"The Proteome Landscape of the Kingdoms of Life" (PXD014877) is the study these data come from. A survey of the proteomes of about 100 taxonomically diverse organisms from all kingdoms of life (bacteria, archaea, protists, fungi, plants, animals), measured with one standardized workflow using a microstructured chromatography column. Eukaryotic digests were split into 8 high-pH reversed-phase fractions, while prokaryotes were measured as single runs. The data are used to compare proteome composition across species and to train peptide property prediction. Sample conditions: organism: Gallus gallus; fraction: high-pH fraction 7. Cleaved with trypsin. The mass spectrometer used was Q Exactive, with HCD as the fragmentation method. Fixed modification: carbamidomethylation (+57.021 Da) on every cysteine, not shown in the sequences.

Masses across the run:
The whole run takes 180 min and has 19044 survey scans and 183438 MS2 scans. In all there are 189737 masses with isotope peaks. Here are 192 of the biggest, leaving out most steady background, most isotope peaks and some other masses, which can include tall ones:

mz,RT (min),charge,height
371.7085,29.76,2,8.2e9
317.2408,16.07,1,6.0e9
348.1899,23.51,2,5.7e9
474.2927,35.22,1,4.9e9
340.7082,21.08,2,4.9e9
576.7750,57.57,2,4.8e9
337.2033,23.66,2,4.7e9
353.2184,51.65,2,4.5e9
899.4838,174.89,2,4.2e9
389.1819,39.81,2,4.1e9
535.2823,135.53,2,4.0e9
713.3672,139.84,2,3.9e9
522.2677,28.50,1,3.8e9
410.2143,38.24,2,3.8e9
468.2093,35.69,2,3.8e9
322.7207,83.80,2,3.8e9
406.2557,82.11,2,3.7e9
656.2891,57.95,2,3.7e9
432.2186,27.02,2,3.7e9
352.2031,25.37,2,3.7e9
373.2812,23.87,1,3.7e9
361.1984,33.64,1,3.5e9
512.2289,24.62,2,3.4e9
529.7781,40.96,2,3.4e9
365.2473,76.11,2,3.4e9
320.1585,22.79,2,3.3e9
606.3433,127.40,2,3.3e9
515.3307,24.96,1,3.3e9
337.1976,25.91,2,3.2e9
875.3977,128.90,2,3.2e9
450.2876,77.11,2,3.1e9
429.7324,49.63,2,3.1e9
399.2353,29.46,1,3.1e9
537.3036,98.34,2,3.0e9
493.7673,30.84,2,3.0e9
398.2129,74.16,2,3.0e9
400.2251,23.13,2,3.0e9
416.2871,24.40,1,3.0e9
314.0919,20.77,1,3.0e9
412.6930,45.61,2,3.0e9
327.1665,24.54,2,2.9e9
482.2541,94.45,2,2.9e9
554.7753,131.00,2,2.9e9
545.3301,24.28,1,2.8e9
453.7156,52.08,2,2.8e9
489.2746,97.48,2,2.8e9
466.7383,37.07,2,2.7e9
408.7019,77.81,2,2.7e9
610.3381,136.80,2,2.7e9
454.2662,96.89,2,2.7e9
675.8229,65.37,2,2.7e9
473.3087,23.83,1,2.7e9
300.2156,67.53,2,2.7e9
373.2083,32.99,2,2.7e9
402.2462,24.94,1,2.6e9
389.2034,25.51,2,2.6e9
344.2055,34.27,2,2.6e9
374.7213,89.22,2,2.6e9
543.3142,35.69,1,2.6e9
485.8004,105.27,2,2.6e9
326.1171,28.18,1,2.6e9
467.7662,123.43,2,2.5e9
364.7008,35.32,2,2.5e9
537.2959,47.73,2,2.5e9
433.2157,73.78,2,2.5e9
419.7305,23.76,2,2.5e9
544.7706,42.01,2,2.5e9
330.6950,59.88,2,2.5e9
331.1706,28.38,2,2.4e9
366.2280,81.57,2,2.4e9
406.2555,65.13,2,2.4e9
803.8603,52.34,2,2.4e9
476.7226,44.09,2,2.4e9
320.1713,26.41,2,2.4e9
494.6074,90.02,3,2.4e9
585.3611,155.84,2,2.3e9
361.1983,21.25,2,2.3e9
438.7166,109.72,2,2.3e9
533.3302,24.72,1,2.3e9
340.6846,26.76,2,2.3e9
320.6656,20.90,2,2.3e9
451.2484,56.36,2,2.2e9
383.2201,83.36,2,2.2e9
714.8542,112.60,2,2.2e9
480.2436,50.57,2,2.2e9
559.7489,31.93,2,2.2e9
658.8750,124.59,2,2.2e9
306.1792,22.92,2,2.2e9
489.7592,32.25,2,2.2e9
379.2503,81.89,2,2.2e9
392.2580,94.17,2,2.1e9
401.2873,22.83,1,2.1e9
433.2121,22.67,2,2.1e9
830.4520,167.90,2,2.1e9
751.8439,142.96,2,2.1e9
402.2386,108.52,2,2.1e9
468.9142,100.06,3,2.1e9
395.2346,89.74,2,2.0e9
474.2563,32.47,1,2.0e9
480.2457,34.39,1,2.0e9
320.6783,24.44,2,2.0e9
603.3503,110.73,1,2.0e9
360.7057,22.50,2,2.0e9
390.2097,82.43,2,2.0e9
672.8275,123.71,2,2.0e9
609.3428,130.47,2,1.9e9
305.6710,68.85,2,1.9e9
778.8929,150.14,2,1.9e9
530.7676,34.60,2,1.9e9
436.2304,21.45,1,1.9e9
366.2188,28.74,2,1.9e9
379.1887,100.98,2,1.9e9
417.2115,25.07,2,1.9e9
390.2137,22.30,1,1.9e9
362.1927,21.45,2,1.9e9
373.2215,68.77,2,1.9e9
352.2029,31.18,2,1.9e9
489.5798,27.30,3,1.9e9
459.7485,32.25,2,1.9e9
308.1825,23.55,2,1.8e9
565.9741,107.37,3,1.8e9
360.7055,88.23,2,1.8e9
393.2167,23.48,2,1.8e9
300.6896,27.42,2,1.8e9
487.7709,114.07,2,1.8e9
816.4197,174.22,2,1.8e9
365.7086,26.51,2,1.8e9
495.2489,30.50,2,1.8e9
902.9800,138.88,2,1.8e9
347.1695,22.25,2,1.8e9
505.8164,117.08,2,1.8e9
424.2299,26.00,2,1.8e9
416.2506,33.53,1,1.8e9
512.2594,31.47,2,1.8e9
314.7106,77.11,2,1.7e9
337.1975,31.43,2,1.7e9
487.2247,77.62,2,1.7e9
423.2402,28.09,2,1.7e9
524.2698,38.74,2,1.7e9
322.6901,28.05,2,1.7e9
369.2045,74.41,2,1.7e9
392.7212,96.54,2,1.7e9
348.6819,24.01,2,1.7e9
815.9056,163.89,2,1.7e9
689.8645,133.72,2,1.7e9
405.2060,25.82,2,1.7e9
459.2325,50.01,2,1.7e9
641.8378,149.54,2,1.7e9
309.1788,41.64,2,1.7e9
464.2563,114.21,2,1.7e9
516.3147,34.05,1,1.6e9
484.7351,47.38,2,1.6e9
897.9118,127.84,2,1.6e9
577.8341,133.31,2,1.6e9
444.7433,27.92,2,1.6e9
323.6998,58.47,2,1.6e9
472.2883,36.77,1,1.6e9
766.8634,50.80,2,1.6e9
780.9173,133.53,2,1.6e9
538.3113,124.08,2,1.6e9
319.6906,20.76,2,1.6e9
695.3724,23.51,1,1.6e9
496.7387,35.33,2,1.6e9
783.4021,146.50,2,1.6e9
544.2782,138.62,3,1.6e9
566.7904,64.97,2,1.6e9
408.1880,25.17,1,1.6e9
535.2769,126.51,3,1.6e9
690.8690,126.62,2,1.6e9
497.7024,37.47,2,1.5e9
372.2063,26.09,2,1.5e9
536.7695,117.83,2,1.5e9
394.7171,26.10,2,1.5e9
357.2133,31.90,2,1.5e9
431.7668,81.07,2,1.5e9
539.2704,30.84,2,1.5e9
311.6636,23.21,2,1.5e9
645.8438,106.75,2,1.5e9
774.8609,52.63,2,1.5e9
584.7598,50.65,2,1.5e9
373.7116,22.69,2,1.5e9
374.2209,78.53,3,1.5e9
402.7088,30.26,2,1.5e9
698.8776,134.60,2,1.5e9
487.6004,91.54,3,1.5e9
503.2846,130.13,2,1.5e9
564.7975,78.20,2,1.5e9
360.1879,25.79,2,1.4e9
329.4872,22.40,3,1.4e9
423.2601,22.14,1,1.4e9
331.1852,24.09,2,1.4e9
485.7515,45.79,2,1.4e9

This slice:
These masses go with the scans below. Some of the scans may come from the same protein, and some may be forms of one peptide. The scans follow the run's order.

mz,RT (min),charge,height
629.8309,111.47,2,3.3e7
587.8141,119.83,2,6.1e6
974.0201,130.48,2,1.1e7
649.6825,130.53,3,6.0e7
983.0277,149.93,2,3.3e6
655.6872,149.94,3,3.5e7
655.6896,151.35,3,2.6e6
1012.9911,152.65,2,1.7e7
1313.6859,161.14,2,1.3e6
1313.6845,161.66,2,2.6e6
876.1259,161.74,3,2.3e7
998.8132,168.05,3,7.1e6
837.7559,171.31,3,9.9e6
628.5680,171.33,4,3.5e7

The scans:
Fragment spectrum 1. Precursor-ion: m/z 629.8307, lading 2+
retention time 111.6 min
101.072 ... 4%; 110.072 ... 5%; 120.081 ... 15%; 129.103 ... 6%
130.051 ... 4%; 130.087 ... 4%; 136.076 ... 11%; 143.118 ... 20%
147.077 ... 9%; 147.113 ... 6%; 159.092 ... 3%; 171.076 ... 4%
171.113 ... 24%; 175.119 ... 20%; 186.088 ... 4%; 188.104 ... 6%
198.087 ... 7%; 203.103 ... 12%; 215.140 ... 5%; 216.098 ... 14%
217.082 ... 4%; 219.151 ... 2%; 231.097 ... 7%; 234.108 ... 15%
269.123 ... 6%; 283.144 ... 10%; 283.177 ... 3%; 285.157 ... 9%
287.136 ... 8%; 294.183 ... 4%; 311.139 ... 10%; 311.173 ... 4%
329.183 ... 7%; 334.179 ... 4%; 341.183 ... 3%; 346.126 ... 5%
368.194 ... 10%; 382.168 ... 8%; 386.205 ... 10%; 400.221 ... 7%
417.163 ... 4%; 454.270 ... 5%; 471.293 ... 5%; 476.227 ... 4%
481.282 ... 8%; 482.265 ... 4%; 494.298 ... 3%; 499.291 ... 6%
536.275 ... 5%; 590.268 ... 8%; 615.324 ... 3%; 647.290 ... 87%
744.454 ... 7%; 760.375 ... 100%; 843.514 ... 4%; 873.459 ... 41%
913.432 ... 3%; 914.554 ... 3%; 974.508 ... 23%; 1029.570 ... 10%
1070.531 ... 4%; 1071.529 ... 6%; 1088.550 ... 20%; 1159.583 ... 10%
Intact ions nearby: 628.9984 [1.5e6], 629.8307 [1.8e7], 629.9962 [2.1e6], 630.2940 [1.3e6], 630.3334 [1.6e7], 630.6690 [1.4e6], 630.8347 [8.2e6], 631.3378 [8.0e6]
Fragment matches: y1 175.119, y3 476.227, y4 590.268, y5 647.290, y6 760.375, y7 873.459, y8 974.508, y9 1088.550, y10 1159.583, b2 171.113, b3 285.157, b4 386.205, b5 499.291, y9-H2O 1070.531, y9-NH3 1071.529, b4-H2O 368.194, b5-H2O 481.282, b5-NH3 482.265, a2 143.118, a5 471.293, int AN 186.088, int NT-CO 188.104, int NT-H2O 198.087, int TL 215.140, int NT 216.098, int ANT-H2O 269.123, int ANT 287.136, int NTL-H2O 311.173, int NTL 329.183, int ANTL 400.221, imm(W) 159.092
Best hit: VANTLIGNWDR (almost certain, 99%)
Source protein: Mitochondrial-processing peptidase subunit beta (PMPCB, A0A8V0XXZ6)

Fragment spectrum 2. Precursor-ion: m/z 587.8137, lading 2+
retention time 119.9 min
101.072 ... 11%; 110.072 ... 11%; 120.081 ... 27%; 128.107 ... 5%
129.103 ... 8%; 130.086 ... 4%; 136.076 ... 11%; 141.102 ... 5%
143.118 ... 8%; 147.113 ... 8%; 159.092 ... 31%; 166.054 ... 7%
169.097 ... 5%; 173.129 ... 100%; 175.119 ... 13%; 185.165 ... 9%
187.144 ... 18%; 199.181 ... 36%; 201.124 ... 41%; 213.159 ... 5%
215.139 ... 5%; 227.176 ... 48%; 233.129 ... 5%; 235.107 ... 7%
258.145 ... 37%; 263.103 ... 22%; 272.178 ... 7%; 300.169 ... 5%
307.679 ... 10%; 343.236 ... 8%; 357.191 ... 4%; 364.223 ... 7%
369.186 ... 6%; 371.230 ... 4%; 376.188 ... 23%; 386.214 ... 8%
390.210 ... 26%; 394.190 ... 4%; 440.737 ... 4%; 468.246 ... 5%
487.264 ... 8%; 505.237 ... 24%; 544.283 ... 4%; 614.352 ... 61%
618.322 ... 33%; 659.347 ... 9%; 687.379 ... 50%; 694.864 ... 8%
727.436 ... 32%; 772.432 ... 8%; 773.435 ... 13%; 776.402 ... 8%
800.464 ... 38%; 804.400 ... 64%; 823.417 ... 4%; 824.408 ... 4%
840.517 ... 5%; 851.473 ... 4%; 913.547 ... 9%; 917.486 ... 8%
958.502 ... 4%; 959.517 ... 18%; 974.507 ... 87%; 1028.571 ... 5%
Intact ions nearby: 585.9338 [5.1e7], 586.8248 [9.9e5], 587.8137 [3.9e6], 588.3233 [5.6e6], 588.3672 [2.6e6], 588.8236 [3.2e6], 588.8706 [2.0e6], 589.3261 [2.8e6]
Fragment matches: y1 175.119, y4 390.210, y5 505.237, y6 618.322, y7 804.400, y8 917.486, y9 974.507, b2 201.124, b3 258.145, b4 371.230, y7-NH3(2+) 394.190, a2 173.129, a4 343.236, int LW-CO 272.178, int LW 300.169, int GLW 357.191, imm(W) 159.092
Best hit: TVGLWIDAGSR (almost certain, 99%)
Source protein: Mitochondrial-processing peptidase subunit beta (PMPCB, A0A8V0XXZ6)

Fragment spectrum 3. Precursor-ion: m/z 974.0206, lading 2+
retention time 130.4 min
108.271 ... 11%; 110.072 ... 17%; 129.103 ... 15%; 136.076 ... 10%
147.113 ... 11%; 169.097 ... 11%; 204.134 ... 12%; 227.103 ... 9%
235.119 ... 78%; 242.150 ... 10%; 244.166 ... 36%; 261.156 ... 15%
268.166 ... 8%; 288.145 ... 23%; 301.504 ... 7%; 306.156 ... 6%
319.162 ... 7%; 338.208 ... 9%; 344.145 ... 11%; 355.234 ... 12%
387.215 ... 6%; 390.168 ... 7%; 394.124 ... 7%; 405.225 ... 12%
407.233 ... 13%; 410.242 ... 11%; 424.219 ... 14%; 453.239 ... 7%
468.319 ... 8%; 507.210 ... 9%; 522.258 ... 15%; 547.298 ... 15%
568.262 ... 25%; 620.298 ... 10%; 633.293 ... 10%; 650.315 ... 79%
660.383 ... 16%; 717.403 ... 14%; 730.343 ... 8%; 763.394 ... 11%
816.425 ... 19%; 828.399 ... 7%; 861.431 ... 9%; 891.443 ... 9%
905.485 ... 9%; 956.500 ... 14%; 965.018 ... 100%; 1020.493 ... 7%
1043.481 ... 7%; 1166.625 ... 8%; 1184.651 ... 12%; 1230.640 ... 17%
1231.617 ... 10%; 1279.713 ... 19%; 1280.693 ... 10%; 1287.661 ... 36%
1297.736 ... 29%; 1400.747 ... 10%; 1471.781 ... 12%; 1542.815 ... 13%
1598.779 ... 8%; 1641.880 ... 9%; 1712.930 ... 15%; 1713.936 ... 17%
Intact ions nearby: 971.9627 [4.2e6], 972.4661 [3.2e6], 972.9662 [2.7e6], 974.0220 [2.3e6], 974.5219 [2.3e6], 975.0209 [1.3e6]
Fragment matches: y1 147.113, y2 261.156, y3 424.219, y5 650.315, y6 763.394, y8 1020.493, y10 1230.640, y11 1287.661, y12 1400.747, y13 1471.781, y14 1542.815, y15 1641.880, y16 1712.930, y17(2+) 905.485, b2 235.119, b3 306.156, b4 405.225, b6 547.298, b7 660.383, b8 717.403, b12 1184.651, b13 1297.736, y1-H2O 129.103, y5-NH3 633.293, b3-H2O 288.145, b4-H2O 387.215, b12-H2O 1166.625, b13-H2O 1279.713, b13-NH3 1280.693, parent-H2O(2+) 965.018, int PA 169.097, int PE 227.103, int QL 242.150, int PAV 268.166, int VAAL 355.234, int PEY 390.168, int PAVAA 410.242, imm(H) 110.072, imm(Y) 136.076, y16 iso1 1713.936
Best hit: HPAVAALGPIEQLPEYNK (almost certain, 99%)
Source protein: Mitochondrial-processing peptidase subunit beta (PMPCB, A0A8V0XXZ6)

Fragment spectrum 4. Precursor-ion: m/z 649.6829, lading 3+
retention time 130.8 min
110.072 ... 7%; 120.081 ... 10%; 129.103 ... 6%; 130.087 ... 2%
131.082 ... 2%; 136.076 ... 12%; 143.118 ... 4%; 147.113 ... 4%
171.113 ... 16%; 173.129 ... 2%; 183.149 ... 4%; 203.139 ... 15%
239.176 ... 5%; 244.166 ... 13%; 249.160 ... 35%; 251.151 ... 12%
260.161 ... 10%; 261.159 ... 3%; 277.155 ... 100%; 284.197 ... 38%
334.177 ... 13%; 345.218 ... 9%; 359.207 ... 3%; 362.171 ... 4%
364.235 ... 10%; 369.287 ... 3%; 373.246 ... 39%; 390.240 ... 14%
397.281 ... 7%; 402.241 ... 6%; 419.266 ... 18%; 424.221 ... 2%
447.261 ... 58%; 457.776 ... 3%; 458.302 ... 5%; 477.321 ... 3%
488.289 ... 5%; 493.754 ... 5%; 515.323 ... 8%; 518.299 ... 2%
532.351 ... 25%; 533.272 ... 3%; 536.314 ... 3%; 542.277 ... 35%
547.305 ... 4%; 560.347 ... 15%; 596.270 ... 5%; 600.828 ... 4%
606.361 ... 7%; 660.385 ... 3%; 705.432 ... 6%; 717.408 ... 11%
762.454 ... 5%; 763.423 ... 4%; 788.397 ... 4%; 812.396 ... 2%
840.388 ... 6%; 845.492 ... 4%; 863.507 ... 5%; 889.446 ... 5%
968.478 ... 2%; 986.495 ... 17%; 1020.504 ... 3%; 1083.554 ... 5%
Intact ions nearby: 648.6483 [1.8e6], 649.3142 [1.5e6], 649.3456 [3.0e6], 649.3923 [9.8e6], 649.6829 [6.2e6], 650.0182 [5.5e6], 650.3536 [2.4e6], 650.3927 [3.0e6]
Same neutral mass as scan 3, at another charge and at about the same time. Shared peaks include that scan's b6, b7, b8, y1, y2, y3 and y8.
Fragment matches: y1 147.113, y2 261.159, y2(2+) 131.082, y3 424.221, y8 1020.504, b6 547.305, b7 660.385, b8 717.408, b8(2+) 359.207, y1-H2O 129.103, y1-NH3 130.087, imm(H) 110.072, imm(Y) 136.076
Best hit: HPAVAALGPIEQLPEYNK (highly likely, 90%)
Source protein: Mitochondrial-processing peptidase subunit beta (PMPCB, A0A8V0XXZ6)

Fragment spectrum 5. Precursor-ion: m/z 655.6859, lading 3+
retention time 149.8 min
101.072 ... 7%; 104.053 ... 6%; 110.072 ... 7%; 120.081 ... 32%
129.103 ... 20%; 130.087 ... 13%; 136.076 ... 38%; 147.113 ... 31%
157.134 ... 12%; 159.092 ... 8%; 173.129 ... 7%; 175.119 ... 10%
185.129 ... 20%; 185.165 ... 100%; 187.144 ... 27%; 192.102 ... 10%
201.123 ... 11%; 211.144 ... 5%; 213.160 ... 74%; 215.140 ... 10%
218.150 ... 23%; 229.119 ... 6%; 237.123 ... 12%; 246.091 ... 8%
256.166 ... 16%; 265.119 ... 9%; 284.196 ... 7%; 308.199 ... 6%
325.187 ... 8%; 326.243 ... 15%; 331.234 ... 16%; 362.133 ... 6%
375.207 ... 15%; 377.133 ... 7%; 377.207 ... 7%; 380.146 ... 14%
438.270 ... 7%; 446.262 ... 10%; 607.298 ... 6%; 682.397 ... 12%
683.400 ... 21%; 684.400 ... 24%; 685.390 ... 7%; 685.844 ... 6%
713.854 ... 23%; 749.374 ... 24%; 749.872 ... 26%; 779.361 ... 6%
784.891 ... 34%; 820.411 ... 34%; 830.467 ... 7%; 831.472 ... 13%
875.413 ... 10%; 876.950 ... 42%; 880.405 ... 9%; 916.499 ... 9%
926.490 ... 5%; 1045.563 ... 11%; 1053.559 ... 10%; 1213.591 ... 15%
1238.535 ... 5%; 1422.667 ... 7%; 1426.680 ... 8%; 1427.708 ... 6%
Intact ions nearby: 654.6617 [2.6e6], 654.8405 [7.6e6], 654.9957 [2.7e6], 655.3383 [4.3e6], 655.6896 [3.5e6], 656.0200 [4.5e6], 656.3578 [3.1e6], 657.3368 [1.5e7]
Fragment matches: y1 147.113, y2 218.150, y3 331.234, y4 446.262, y8 916.499, y9 1053.559, y10 1213.591, y10(2+) 607.298, y13(2+) 713.854, y14(2+) 749.374, y15(2+) 784.891, y16(2+) 820.411, y17(2+) 876.950, y18(2+) 926.490, b2 213.160, b3 326.243, y1-H2O 129.103, y1-NH3 130.087, y2-NH3 201.123, a2 185.165, int LA-CO 157.134, int LA 185.129, int LD 229.119, int LAA 256.166, int VLA 284.196, imm(H) 110.072, y14(2+) iso1 749.872
Best hit: IVLAAAGGVCHDELLDLAK (almost certain, 99%)
Source protein: Mitochondrial-processing peptidase subunit beta (PMPCB, A0A8V0XXZ6)

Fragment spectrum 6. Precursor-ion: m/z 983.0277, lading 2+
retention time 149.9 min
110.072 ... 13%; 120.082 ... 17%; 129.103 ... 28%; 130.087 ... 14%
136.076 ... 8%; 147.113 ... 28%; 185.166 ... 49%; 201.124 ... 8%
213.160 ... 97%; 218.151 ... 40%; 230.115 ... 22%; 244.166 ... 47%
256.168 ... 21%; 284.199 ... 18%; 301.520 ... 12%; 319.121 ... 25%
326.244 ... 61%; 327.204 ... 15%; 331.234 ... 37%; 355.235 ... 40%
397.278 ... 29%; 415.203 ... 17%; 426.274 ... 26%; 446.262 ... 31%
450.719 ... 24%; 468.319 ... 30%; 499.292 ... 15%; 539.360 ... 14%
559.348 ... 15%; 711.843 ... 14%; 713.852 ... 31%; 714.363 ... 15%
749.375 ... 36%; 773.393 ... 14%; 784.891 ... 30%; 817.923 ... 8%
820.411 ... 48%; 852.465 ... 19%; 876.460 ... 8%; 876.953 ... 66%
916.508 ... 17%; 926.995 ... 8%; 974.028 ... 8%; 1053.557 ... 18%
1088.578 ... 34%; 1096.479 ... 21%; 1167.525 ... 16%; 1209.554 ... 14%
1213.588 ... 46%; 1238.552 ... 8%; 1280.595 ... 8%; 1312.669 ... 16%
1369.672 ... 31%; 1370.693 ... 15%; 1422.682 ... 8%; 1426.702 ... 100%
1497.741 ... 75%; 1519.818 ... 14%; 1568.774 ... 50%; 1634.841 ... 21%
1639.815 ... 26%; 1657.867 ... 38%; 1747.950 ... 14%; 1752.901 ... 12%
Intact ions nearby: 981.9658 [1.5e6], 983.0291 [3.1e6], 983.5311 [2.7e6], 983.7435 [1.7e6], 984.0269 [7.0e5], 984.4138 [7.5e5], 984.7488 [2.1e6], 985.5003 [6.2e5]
Same neutral mass as scan 5, in a different charge state and at about the same time. Recurring here: scan 5's y8, y9, y10, y13(2+), y14(2+), y15(2+), y16(2+) and y17(2+).
Fragment matches: y1 147.113, y2 218.151, y3 331.234, y4 446.262, y5 559.348, y8 916.508, y9 1053.557, y10 1213.588, y11 1312.669, y12 1369.672, y13 1426.702, y13(2+) 713.852, y14 1497.741, y14(2+) 749.375, y15 1568.774, y15(2+) 784.891, y16 1639.815, y16(2+) 820.411, y17 1752.901, y17(2+) 876.953, b2 213.160, b3 326.244, b4 397.278, b5 468.319, b6 539.360, b15 1519.818, b16 1634.841, b16(2+) 817.923, y1-H2O 129.103, y1-NH3 130.087, y2-NH3 201.124, a2 185.166, parent-H2O(2+) 974.028, int LAA 256.168, int VLA 284.199, int LAAA 327.204, int VLAA 355.235, imm(H) 110.072
Best hit: IVLAAAGGVCHDELLDLAK (almost certain, 99%)
Source protein: Mitochondrial-processing peptidase subunit beta (PMPCB, A0A8V0XXZ6)

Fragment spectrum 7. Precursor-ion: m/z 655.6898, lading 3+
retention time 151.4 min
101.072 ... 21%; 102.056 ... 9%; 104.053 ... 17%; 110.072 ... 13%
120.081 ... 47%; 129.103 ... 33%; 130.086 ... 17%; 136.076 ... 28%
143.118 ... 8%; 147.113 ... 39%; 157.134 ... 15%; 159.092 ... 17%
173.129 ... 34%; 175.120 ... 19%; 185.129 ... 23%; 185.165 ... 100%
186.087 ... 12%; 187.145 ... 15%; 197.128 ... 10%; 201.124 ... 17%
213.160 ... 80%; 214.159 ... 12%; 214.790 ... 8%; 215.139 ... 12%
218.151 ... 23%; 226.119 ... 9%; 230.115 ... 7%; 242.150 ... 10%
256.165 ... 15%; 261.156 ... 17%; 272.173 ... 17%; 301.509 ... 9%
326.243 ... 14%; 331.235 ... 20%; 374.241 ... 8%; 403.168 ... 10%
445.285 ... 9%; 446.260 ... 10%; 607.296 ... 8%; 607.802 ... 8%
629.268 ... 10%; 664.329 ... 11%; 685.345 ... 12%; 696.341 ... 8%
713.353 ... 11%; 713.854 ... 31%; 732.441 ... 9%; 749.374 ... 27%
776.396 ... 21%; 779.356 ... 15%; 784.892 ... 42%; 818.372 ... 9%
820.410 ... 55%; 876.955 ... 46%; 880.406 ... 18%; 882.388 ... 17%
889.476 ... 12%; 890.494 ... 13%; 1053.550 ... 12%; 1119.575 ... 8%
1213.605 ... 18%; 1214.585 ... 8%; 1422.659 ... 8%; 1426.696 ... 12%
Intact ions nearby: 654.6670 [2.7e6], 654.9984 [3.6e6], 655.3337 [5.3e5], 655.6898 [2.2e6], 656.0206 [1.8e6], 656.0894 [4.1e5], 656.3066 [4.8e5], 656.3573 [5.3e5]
Same neutral mass as scan 6, in a different charge state. The peaks in common include that scan's y9, y10, y13, y13(2+), y14(2+), y15(2+), y16(2+) and y17(2+).
Fragment matches: y1 147.113, y2 218.151, y3 331.235, y4 446.260, y9 1053.550, y10 1213.605, y10(2+) 607.296, y12(2+) 685.345, y13 1426.696, y13(2+) 713.854, y14(2+) 749.374, y15(2+) 784.892, y16(2+) 820.410, y17(2+) 876.955, b2 213.160, b3 326.243, y1-H2O 129.103, y1-NH3 130.086, y2-NH3 201.124, a2 185.165, int LA-CO 157.134, int LA 185.129, int AGG 186.087, int LAA 256.165, imm(E) 102.056, imm(H) 110.072, y10(2+) iso1 607.802
Best hit: IVLAAAGGVCHDELLDLAK (almost certain, 99%)
Source protein: Mitochondrial-processing peptidase subunit beta (PMPCB, A0A8V0XXZ6)

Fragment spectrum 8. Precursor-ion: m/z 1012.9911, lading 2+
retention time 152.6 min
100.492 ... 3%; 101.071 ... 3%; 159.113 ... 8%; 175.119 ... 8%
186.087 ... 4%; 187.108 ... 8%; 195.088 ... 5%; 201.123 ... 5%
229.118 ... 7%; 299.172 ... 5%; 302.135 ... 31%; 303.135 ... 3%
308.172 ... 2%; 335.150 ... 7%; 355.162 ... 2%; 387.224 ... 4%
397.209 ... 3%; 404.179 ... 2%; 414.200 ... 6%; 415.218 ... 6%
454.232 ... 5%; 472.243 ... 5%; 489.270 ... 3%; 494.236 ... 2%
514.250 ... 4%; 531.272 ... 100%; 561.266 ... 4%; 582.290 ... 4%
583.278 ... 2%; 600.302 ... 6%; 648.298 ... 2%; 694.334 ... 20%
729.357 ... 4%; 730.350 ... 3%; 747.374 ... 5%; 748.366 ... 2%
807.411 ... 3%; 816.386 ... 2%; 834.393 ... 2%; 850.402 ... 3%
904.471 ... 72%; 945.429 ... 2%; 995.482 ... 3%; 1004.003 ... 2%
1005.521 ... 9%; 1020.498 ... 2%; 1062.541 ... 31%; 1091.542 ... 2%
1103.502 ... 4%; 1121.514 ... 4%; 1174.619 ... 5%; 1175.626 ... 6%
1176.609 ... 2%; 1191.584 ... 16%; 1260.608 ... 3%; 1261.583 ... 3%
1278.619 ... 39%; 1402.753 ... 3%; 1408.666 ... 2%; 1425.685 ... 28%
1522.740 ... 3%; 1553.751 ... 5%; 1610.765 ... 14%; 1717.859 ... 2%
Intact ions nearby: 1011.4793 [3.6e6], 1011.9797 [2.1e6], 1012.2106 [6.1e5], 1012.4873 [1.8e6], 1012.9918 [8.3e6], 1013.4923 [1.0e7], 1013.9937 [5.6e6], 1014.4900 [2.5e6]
Fragment matches: y1 175.119, y2 335.150, y4 531.272, y5 694.334, y7 904.471, y8 1005.521, y9 1062.541, y10 1191.584, y11 1278.619, y12 1425.685, y13 1553.751, y14 1610.765, b2 187.108, b3 302.135, b4 415.218, b5 472.243, b6 600.302, b7 747.374, b8 834.393, b11 1121.514, y4-NH3 514.250, y11-H2O 1260.608, y11-NH3 1261.583, y12-NH3 1408.666, b4-H2O 397.209, b5-H2O 454.232, b6-H2O 582.290, b6-NH3 583.278, b7-H2O 729.357, b8-H2O 816.386, b9-H2O 945.429, b11-H2O 1103.502, a2 159.113, a4 387.224, int GQ 186.087, int DL-CO 201.123, int DL 229.118, int LGQ 299.172, int DLGQ 414.200, imm(Q) 101.071
Best hit: SVDLGQFSEGTPLYPVCR (almost certain, 99%)
Source protein: Lin-37 DREAM MuvB core complex component (LIN37, A0A8V0X7Y0)

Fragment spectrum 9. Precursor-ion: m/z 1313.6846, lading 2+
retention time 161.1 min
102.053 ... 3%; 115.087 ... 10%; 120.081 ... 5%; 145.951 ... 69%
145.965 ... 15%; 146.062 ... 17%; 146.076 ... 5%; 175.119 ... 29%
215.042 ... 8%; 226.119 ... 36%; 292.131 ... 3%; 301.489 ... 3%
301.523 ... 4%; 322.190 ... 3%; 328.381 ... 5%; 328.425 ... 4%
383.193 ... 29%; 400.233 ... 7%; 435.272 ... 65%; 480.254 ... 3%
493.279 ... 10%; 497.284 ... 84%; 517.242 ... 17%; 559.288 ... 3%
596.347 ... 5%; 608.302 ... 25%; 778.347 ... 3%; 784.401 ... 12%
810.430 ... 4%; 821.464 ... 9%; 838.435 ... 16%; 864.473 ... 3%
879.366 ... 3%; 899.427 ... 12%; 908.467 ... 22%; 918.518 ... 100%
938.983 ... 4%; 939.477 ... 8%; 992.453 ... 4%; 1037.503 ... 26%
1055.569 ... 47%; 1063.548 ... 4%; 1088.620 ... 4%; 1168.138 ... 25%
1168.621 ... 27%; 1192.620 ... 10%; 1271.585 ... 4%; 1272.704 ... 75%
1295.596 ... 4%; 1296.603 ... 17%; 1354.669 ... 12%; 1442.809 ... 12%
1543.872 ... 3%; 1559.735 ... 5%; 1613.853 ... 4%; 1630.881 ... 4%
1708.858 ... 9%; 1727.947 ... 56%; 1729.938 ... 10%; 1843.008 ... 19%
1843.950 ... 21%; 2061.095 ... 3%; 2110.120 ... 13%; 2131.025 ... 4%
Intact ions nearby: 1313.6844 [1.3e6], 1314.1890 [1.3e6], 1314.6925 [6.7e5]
Fragment matches: y1 175.119, y4 400.233, y5 497.284, y6 596.347, y9 821.464, y10 918.518, y12 1088.620, y14 1272.704, y16 1442.809, y17 1543.872, y18 1630.881, y19 1727.947, y19(2+) 864.473, y23 2110.120, y23(2+) 1055.569, y25(2+) 1168.138, b3 292.131, b5 517.242, b8 784.401, b9 899.427, b14 1354.669, b18 1708.858, y5-NH3 480.254, y18-NH3 1613.853, int PQ 226.119, int PGID 383.193, int PQPGI 493.279, int PQPGID 608.302, imm(F) 120.081
Best hit: SGFPQPGIDPSTGLPSGLPPGAVPPGAR (almost certain, 99%)
Source protein: Proteasome inhibitor PI31 subunit (PSMF1, Q5ZJL3)

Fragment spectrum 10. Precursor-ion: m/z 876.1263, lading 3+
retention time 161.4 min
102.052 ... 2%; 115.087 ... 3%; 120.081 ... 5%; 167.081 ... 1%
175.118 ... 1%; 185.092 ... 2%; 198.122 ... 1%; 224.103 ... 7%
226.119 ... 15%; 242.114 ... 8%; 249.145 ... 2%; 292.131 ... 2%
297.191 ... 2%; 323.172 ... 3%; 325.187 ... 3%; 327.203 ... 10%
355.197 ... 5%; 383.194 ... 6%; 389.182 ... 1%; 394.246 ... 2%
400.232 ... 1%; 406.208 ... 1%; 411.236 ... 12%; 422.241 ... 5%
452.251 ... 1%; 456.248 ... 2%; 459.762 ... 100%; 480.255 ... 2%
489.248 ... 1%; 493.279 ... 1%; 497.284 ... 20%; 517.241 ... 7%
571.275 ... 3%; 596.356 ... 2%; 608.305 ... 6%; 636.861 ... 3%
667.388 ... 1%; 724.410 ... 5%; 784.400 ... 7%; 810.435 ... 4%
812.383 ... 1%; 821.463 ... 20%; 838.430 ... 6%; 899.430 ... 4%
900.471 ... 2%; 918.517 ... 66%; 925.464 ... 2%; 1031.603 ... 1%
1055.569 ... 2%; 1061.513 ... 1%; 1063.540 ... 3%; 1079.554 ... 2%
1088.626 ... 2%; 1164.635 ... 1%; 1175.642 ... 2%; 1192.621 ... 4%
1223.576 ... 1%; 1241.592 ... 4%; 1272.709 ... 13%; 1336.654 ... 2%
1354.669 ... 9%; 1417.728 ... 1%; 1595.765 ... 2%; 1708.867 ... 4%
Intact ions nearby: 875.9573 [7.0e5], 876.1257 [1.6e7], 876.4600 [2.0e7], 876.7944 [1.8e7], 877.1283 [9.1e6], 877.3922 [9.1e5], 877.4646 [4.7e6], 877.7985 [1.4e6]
The same neutral mass as scan 9, in a different charge state and at about the same time. The peaks in common include scan 9's y4, y5, y6, y9, y10, y12, y14 and y23(2+).
Fragment matches: y1 175.118, y4 400.232, y5 497.284, y5(2+) 249.145, y6 596.356, y7 667.388, y8 724.410, y9 821.463, y9(2+) 411.236, y10 918.517, y10(2+) 459.762, y11 1031.603, y12 1088.626, y13 1175.642, y14 1272.709, y14(2+) 636.861, y23(2+) 1055.569, b3 292.131, b4 389.182, b5 517.241, b8 784.400, b9 899.430, b13 1241.592, b14 1354.669, b17 1595.765, b18 1708.867, y5-NH3 480.255, b13-H2O 1223.576, b14-H2O 1336.654, a5 489.248, int PS-H2O 167.081, int PS 185.092, int PSG-H2O 224.103, int PQ 226.119, int PSG 242.114, int PQP 323.172, int PGAV 325.187, int GLPS 355.197, int PGID 383.194, int PPGAV 422.241, int PSGLP 452.251, int PSTGL 456.248, int PQPGI 493.279, int PQPGID 608.305, imm(F) 120.081
Best hit: SGFPQPGIDPSTGLPSGLPPGAVPPGAR (almost certain, 99%)
Source protein: Proteasome inhibitor PI31 subunit (PSMF1, Q5ZJL3)

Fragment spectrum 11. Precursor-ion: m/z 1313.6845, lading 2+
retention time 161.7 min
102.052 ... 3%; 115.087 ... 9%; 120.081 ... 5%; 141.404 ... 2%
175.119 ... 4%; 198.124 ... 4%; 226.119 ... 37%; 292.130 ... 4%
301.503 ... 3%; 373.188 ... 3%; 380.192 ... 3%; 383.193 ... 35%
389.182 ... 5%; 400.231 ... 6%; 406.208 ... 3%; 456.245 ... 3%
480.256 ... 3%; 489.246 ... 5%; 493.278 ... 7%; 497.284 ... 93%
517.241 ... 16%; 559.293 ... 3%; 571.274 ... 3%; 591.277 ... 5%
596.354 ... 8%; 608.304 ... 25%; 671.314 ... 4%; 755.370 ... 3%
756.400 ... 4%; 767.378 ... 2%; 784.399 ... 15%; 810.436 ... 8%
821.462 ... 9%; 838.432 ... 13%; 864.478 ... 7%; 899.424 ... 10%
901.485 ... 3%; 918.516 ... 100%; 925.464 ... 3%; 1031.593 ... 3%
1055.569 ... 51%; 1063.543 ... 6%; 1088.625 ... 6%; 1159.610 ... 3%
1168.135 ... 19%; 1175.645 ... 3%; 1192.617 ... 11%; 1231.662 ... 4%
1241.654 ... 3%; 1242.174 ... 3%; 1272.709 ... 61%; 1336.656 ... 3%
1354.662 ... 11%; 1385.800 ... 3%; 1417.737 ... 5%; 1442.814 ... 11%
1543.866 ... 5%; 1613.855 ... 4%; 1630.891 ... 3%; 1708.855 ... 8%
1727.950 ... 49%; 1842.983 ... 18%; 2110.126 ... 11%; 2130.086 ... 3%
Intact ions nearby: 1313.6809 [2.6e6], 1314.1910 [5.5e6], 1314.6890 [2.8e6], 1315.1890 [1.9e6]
The same precursor as scan 9. Shared peaks include that scan's y16, y17, y18, y19, y19(2+), y23, y23(2+) and y25(2+).
Fragment matches: y1 175.119, y4 400.231, y5 497.284, y6 596.354, y9 821.462, y10 918.516, y11 1031.593, y12 1088.625, y13 1175.645, y14 1272.709, y15 1385.800, y16 1442.814, y17 1543.866, y18 1630.891, y19 1727.950, y19(2+) 864.478, y20 1842.983, y23 2110.126, y23(2+) 1055.569, y25(2+) 1168.135, y26(2+) 1241.654, b3 292.130, b4 389.182, b5 517.241, b7 671.314, b8 784.399, b9 899.424, b14 1354.662, b18 1708.855, b23 2130.086, y5-NH3 480.256, y10-NH3 901.485, y18-NH3 1613.855, y25-NH3(2+) 1159.610, b8-NH3 767.378, b14-H2O 1336.656, a5 489.246, a8 756.400, int PQ-CO 198.124, int PQ 226.119, int FPQ 373.188, int PQPG 380.192, int PGID 383.193, int PSTGL 456.245, int PQPGI 493.278, int PQPGID 608.304, imm(F) 120.081
Best hit: SGFPQPGIDPSTGLPSGLPPGAVPPGAR (almost certain, 99%)
Source protein: Proteasome inhibitor PI31 subunit (PSMF1, Q5ZJL3)

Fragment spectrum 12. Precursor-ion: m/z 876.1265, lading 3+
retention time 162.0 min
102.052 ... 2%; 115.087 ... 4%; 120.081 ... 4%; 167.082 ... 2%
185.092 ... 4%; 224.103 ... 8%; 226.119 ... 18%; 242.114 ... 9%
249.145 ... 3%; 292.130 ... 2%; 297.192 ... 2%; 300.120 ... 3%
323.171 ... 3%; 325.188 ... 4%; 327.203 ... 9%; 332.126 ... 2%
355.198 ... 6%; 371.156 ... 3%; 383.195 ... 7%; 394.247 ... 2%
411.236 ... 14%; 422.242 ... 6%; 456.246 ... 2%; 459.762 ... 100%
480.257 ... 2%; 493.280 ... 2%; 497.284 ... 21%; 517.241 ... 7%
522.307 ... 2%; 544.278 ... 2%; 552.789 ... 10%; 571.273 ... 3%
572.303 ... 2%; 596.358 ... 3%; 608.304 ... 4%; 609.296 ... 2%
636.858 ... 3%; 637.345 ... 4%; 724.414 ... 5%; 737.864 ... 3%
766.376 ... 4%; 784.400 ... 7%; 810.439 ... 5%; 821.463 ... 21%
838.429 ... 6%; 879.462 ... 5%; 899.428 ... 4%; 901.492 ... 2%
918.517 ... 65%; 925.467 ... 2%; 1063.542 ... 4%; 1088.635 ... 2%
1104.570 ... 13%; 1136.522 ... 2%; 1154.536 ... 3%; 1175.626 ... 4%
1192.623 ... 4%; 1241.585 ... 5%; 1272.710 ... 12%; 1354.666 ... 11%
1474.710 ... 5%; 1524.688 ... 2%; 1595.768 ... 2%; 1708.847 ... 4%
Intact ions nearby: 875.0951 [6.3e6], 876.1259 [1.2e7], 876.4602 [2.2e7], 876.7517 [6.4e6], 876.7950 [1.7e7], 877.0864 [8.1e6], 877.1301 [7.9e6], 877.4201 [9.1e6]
The same precursor as scan 10. The peaks in common include that scan's y6, y8, y9, y9(2+), y10, y10(2+), y14 and y14(2+).
Fragment matches: y5 497.284, y5(2+) 249.145, y6 596.358, y8 724.414, y9 821.463, y9(2+) 411.236, y10 918.517, y10(2+) 459.762, y14 1272.710, y14(2+) 636.858, b3 292.130, b5 517.241, b8 784.400, b9 899.428, b13 1241.585, b14 1354.666, b17 1595.768, b18 1708.847, y5-NH3 480.257, y10-NH3 901.492, int PS-H2O 167.082, int PS 185.092, int PSG-H2O 224.103, int PQ 226.119, int PSG 242.114, int DPS 300.120, int PQP 323.171, int PGAV 325.188, int GLPS 355.198, int PGID 383.195, int PPGAV 422.242, int PSTGL 456.246, int PQPGI 493.280, int PQPGID 608.304, imm(F) 120.081
Best hit: SGFPQPGIDPSTGLPSGLPPGAVPPGAR (highly likely, 90%)
Source protein: Proteasome inhibitor PI31 subunit (PSMF1, Q5ZJL3)

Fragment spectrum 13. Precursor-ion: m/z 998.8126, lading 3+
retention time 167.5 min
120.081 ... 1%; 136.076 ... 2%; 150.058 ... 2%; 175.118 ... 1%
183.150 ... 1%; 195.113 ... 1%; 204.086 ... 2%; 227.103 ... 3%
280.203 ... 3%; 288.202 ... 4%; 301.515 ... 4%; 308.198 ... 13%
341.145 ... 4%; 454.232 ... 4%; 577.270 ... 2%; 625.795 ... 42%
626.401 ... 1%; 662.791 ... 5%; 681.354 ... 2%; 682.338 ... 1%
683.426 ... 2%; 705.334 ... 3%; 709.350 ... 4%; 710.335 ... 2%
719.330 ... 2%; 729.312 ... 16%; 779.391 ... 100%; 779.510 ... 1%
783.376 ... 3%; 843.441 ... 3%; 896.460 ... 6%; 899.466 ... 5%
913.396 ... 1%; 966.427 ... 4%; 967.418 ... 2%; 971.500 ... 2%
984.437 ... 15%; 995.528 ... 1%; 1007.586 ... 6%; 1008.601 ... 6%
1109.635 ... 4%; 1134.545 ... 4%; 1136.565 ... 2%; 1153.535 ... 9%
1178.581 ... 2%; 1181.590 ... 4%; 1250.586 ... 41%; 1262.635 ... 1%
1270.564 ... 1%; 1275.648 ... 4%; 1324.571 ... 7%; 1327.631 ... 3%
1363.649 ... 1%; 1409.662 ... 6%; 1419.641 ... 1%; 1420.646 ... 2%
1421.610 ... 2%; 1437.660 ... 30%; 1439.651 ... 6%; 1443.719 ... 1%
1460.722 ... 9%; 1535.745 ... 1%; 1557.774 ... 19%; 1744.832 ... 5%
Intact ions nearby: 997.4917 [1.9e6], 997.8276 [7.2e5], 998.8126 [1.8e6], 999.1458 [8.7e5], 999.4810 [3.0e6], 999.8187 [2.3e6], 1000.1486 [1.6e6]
Fragment matches: y1 175.118, y2 288.202, y8 896.460, y10 1153.535, y10(2+) 577.270, y11 1250.586, y11(2+) 625.795, y12 1363.649, y12(2+) 682.338, y13 1460.722, y14 1557.774, y14(2+) 779.391, y25(2+) 1275.648, b6 729.312, b8 913.396, b9 984.437, b13 1324.571, b13(2+) 662.791, b14 1437.660, b14(2+) 719.330, b17 1744.832, y23-NH3(2+) 1181.590, b9-H2O 966.427, b9-NH3 967.418, b14-H2O 1419.641, b14-NH3 1420.646, b14-H2O(2+) 710.335, a14 1409.662, int PP 195.113, int PE 227.103, int LPP 308.198, int PEGG 341.145, int PEGGL 454.232, imm(F) 120.081
Best hit: CHFGNLPSAPEGGLPPLPPCSFTGSEIR (highly likely, 90%)
Source protein: Mitochondrial-processing peptidase subunit beta (PMPCB, A0A8V0XXZ6)

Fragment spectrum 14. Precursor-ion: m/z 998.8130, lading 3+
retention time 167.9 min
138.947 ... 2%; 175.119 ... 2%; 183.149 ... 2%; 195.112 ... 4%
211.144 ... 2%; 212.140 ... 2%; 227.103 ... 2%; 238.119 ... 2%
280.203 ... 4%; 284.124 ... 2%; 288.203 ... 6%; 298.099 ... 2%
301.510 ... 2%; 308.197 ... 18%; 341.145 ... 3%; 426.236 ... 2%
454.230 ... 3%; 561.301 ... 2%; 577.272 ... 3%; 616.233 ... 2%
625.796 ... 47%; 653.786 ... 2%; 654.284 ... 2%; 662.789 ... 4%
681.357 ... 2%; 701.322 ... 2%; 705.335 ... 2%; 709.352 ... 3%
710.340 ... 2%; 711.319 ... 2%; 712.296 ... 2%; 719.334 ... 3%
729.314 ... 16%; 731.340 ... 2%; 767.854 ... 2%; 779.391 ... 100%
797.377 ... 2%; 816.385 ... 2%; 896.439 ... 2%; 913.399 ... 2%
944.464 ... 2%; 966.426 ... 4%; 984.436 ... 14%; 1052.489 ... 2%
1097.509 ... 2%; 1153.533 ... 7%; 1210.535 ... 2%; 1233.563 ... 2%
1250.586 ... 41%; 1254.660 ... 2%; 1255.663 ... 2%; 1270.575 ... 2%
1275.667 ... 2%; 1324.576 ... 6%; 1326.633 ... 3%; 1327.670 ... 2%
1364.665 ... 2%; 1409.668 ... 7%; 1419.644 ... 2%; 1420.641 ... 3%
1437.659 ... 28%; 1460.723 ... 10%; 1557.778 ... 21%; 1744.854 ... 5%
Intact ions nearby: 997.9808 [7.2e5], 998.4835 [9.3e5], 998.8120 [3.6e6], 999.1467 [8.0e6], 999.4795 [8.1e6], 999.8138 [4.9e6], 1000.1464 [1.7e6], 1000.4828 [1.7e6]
The same precursor as scan 13 and at about the same time. Shared peaks include that scan's y2, y10, y10(2+), y11, y11(2+), y13, y14 and y14(2+).
Fragment matches: y1 175.119, y2 288.203, y5 561.301, y10 1153.533, y10(2+) 577.272, y11 1250.586, y11(2+) 625.796, y13 1460.723, y14 1557.778, y14(2+) 779.391, b2 298.099, b5 616.233, b6 729.314, b8 913.399, b9 984.436, b11 1210.535, b13 1324.576, b13(2+) 662.789, b14 1437.659, b14(2+) 719.334, b15(2+) 767.854, b16(2+) 816.385, b17 1744.854, y11-NH3 1233.563, b9-H2O 966.426, b13-H2O(2+) 653.786, b13-NH3(2+) 654.284, b14-H2O 1419.644, b14-NH3 1420.641, a6 701.322, a14 1409.668, int LP-CO 183.149, int PP 195.112, int LP 211.144, int PE 227.103, int PEG 284.124, int LPP 308.197, int PEGG 341.145, int PEGGL 454.230
Best hit: CHFGNLPSAPEGGLPPLPPCSFTGSEIR (almost certain, 99%)
Source protein: Mitochondrial-processing peptidase subunit beta (PMPCB, A0A8V0XXZ6)

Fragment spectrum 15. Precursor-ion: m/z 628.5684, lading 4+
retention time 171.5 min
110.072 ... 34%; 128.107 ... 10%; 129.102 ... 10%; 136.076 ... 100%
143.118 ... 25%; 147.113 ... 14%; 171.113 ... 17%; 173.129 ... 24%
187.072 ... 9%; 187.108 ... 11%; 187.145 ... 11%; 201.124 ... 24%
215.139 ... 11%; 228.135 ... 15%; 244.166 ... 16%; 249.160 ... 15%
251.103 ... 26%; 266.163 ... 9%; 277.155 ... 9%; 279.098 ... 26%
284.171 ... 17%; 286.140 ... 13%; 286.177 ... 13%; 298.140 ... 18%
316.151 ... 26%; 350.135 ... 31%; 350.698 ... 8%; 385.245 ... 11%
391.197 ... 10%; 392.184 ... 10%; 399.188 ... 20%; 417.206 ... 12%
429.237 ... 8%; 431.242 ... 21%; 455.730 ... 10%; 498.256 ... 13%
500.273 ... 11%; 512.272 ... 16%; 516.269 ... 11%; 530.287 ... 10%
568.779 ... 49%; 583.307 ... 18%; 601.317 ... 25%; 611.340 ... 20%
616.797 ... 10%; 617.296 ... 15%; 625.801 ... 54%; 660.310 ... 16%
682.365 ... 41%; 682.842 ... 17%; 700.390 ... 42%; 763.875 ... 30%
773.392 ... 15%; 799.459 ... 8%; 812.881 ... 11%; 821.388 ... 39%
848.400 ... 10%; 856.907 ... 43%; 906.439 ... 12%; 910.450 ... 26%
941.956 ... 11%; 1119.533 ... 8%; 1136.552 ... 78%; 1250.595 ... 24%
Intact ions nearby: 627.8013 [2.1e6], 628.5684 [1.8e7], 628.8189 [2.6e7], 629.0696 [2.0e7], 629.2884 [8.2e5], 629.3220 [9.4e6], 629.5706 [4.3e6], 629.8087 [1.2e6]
Fragment matches: y1 147.113, y2 284.171, y3 431.242, y5 660.310, y6 773.392, y7 910.450, y7(2+) 455.730, y9 1136.552, y9(2+) 568.779, y10 1250.595, y10(2+) 625.801, y12(2+) 763.875, y13(2+) 821.388, y14(2+) 856.907, y15(2+) 906.439, y16(2+) 941.956, b2 201.124, b3 316.151, b5 516.269, b7 700.390, b8 799.459, y1-H2O 129.102, y2-H2O 266.163, y9-NH3 1119.533, y10-H2O(2+) 616.797, y13-NH3(2+) 812.881, y14-NH3(2+) 848.400, b3-H2O 298.140, b5-H2O 498.256, b6-H2O 611.340, a2 173.129, int AV-CO 143.118, int AV 171.113, int AD 187.072, int TL-CO 187.145, int TL 215.139, int IN 228.135, int YI-CO 249.160, int DY-CO 251.103, int YI 277.155, int DY 279.098, int VAD 286.140, int TLA 286.177, int ADY 350.135, int VTLA 385.245, int YIN 391.197, int DYI 392.184, int DVTL 429.237, imm(H) 110.072, imm(Y) 136.076, y10-H2O(2+) iso1 617.296
Best hit: VTDVTLAVADYINPEHLNDFHK (almost certain, 99%)
Source protein: Proteasome inhibitor PI31 subunit (PSMF1, Q5ZJL3)

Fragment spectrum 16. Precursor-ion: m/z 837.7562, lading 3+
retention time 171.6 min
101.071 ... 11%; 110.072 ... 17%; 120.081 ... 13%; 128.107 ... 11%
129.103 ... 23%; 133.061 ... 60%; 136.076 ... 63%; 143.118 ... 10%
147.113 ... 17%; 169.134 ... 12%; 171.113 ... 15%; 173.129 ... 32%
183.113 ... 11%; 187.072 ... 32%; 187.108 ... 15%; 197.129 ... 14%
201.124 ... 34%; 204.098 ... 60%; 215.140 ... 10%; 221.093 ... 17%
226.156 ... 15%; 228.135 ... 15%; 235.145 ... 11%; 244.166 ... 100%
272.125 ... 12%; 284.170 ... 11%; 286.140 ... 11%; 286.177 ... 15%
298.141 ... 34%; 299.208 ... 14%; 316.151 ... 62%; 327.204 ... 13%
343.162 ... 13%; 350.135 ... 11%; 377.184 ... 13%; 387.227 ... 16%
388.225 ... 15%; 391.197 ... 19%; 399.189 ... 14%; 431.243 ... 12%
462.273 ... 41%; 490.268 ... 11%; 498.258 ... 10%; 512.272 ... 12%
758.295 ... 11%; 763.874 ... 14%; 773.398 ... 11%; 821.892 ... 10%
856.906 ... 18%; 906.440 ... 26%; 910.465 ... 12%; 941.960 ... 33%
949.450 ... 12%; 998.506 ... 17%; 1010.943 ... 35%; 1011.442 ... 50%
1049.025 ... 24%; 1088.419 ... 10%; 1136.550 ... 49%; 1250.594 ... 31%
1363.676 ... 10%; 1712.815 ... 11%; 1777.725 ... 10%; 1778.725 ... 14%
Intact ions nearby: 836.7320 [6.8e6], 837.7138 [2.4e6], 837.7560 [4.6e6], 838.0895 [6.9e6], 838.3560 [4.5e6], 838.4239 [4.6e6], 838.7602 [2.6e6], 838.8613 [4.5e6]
The same neutral mass as scan 15, at another charge and at about the same time. The peaks in common include scan 15's y3, y6, y9, y10, y12(2+), y14(2+), y15(2+) and y16(2+).
Fragment matches: y1 147.113, y2 284.170, y3 431.243, y6 773.398, y9 1136.550, y10 1250.594, y11 1363.676, y12(2+) 763.874, y14 1712.815, y14(2+) 856.906, y15(2+) 906.440, y16(2+) 941.960, y17(2+) 998.506, y18(2+) 1049.025, b2 201.124, b3 316.151, y1-H2O 129.103, b2-H2O 183.113, b3-H2O 298.141, b5-H2O 498.258, a2 173.129, int AV-CO 143.118, int AV 171.113, int AD 187.072, int TL-H2O 197.129, int TL 215.140, int IN 228.135, int VAD 286.140, int TLA 286.177, int LND 343.162, int ADY 350.135, int YIN 391.197, imm(H) 110.072, imm(F) 120.081, imm(Y) 136.076
Best hit: VTDVTLAVADYINPEHLNDFHK (almost certain, 99%)
Source protein: Proteasome inhibitor PI31 subunit (PSMF1, Q5ZJL3)

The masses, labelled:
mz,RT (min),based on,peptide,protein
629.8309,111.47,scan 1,VANTLIGNWDR,PMPCB
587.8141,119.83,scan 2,TVGLWIDAGSR,PMPCB
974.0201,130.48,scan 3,HPAVAALGPIEQLPEYNK,PMPCB
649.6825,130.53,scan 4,HPAVAALGPIEQLPEYNK,PMPCB
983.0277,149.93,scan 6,IVLAAAGGVCHDELLDLAK,PMPCB
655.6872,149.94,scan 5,IVLAAAGGVCHDELLDLAK,PMPCB
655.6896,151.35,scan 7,IVLAAAGGVCHDELLDLAK,PMPCB
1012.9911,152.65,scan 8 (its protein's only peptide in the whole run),SVDLGQFSEGTPLYPVCR,LIN37 (rests on one peptide)
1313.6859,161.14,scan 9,SGFPQPGIDPSTGLPSGLPPGAVPPGAR,PSMF1
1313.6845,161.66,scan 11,SGFPQPGIDPSTGLPSGLPPGAVPPGAR,PSMF1
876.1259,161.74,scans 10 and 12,SGFPQPGIDPSTGLPSGLPPGAVPPGAR,PSMF1
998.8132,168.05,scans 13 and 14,CHFGNLPSAPEGGLPPLPPCSFTGSEIR,PMPCB
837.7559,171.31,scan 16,VTDVTLAVADYINPEHLNDFHK,PSMF1
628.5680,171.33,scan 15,VTDVTLAVADYINPEHLNDFHK,PSMF1

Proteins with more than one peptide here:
- Scans 1, 2, 3, 4, 5, 6, 7, 13 and 14: 5 peptides of Mitochondrial-processing peptidase subunit beta (PMPCB, A0A8V0XXZ6). These scans cover residues 77-87, 236-282, 312-322 and 460-477 of its 487 residues.
- Scans 9, 10, 11, 12, 15 and 16: 2 peptides of Proteasome inhibitor PI31 subunit (PSMF1, Q5ZJL3). These scans cover residues 101-122 and 215-242 of its 271 residues.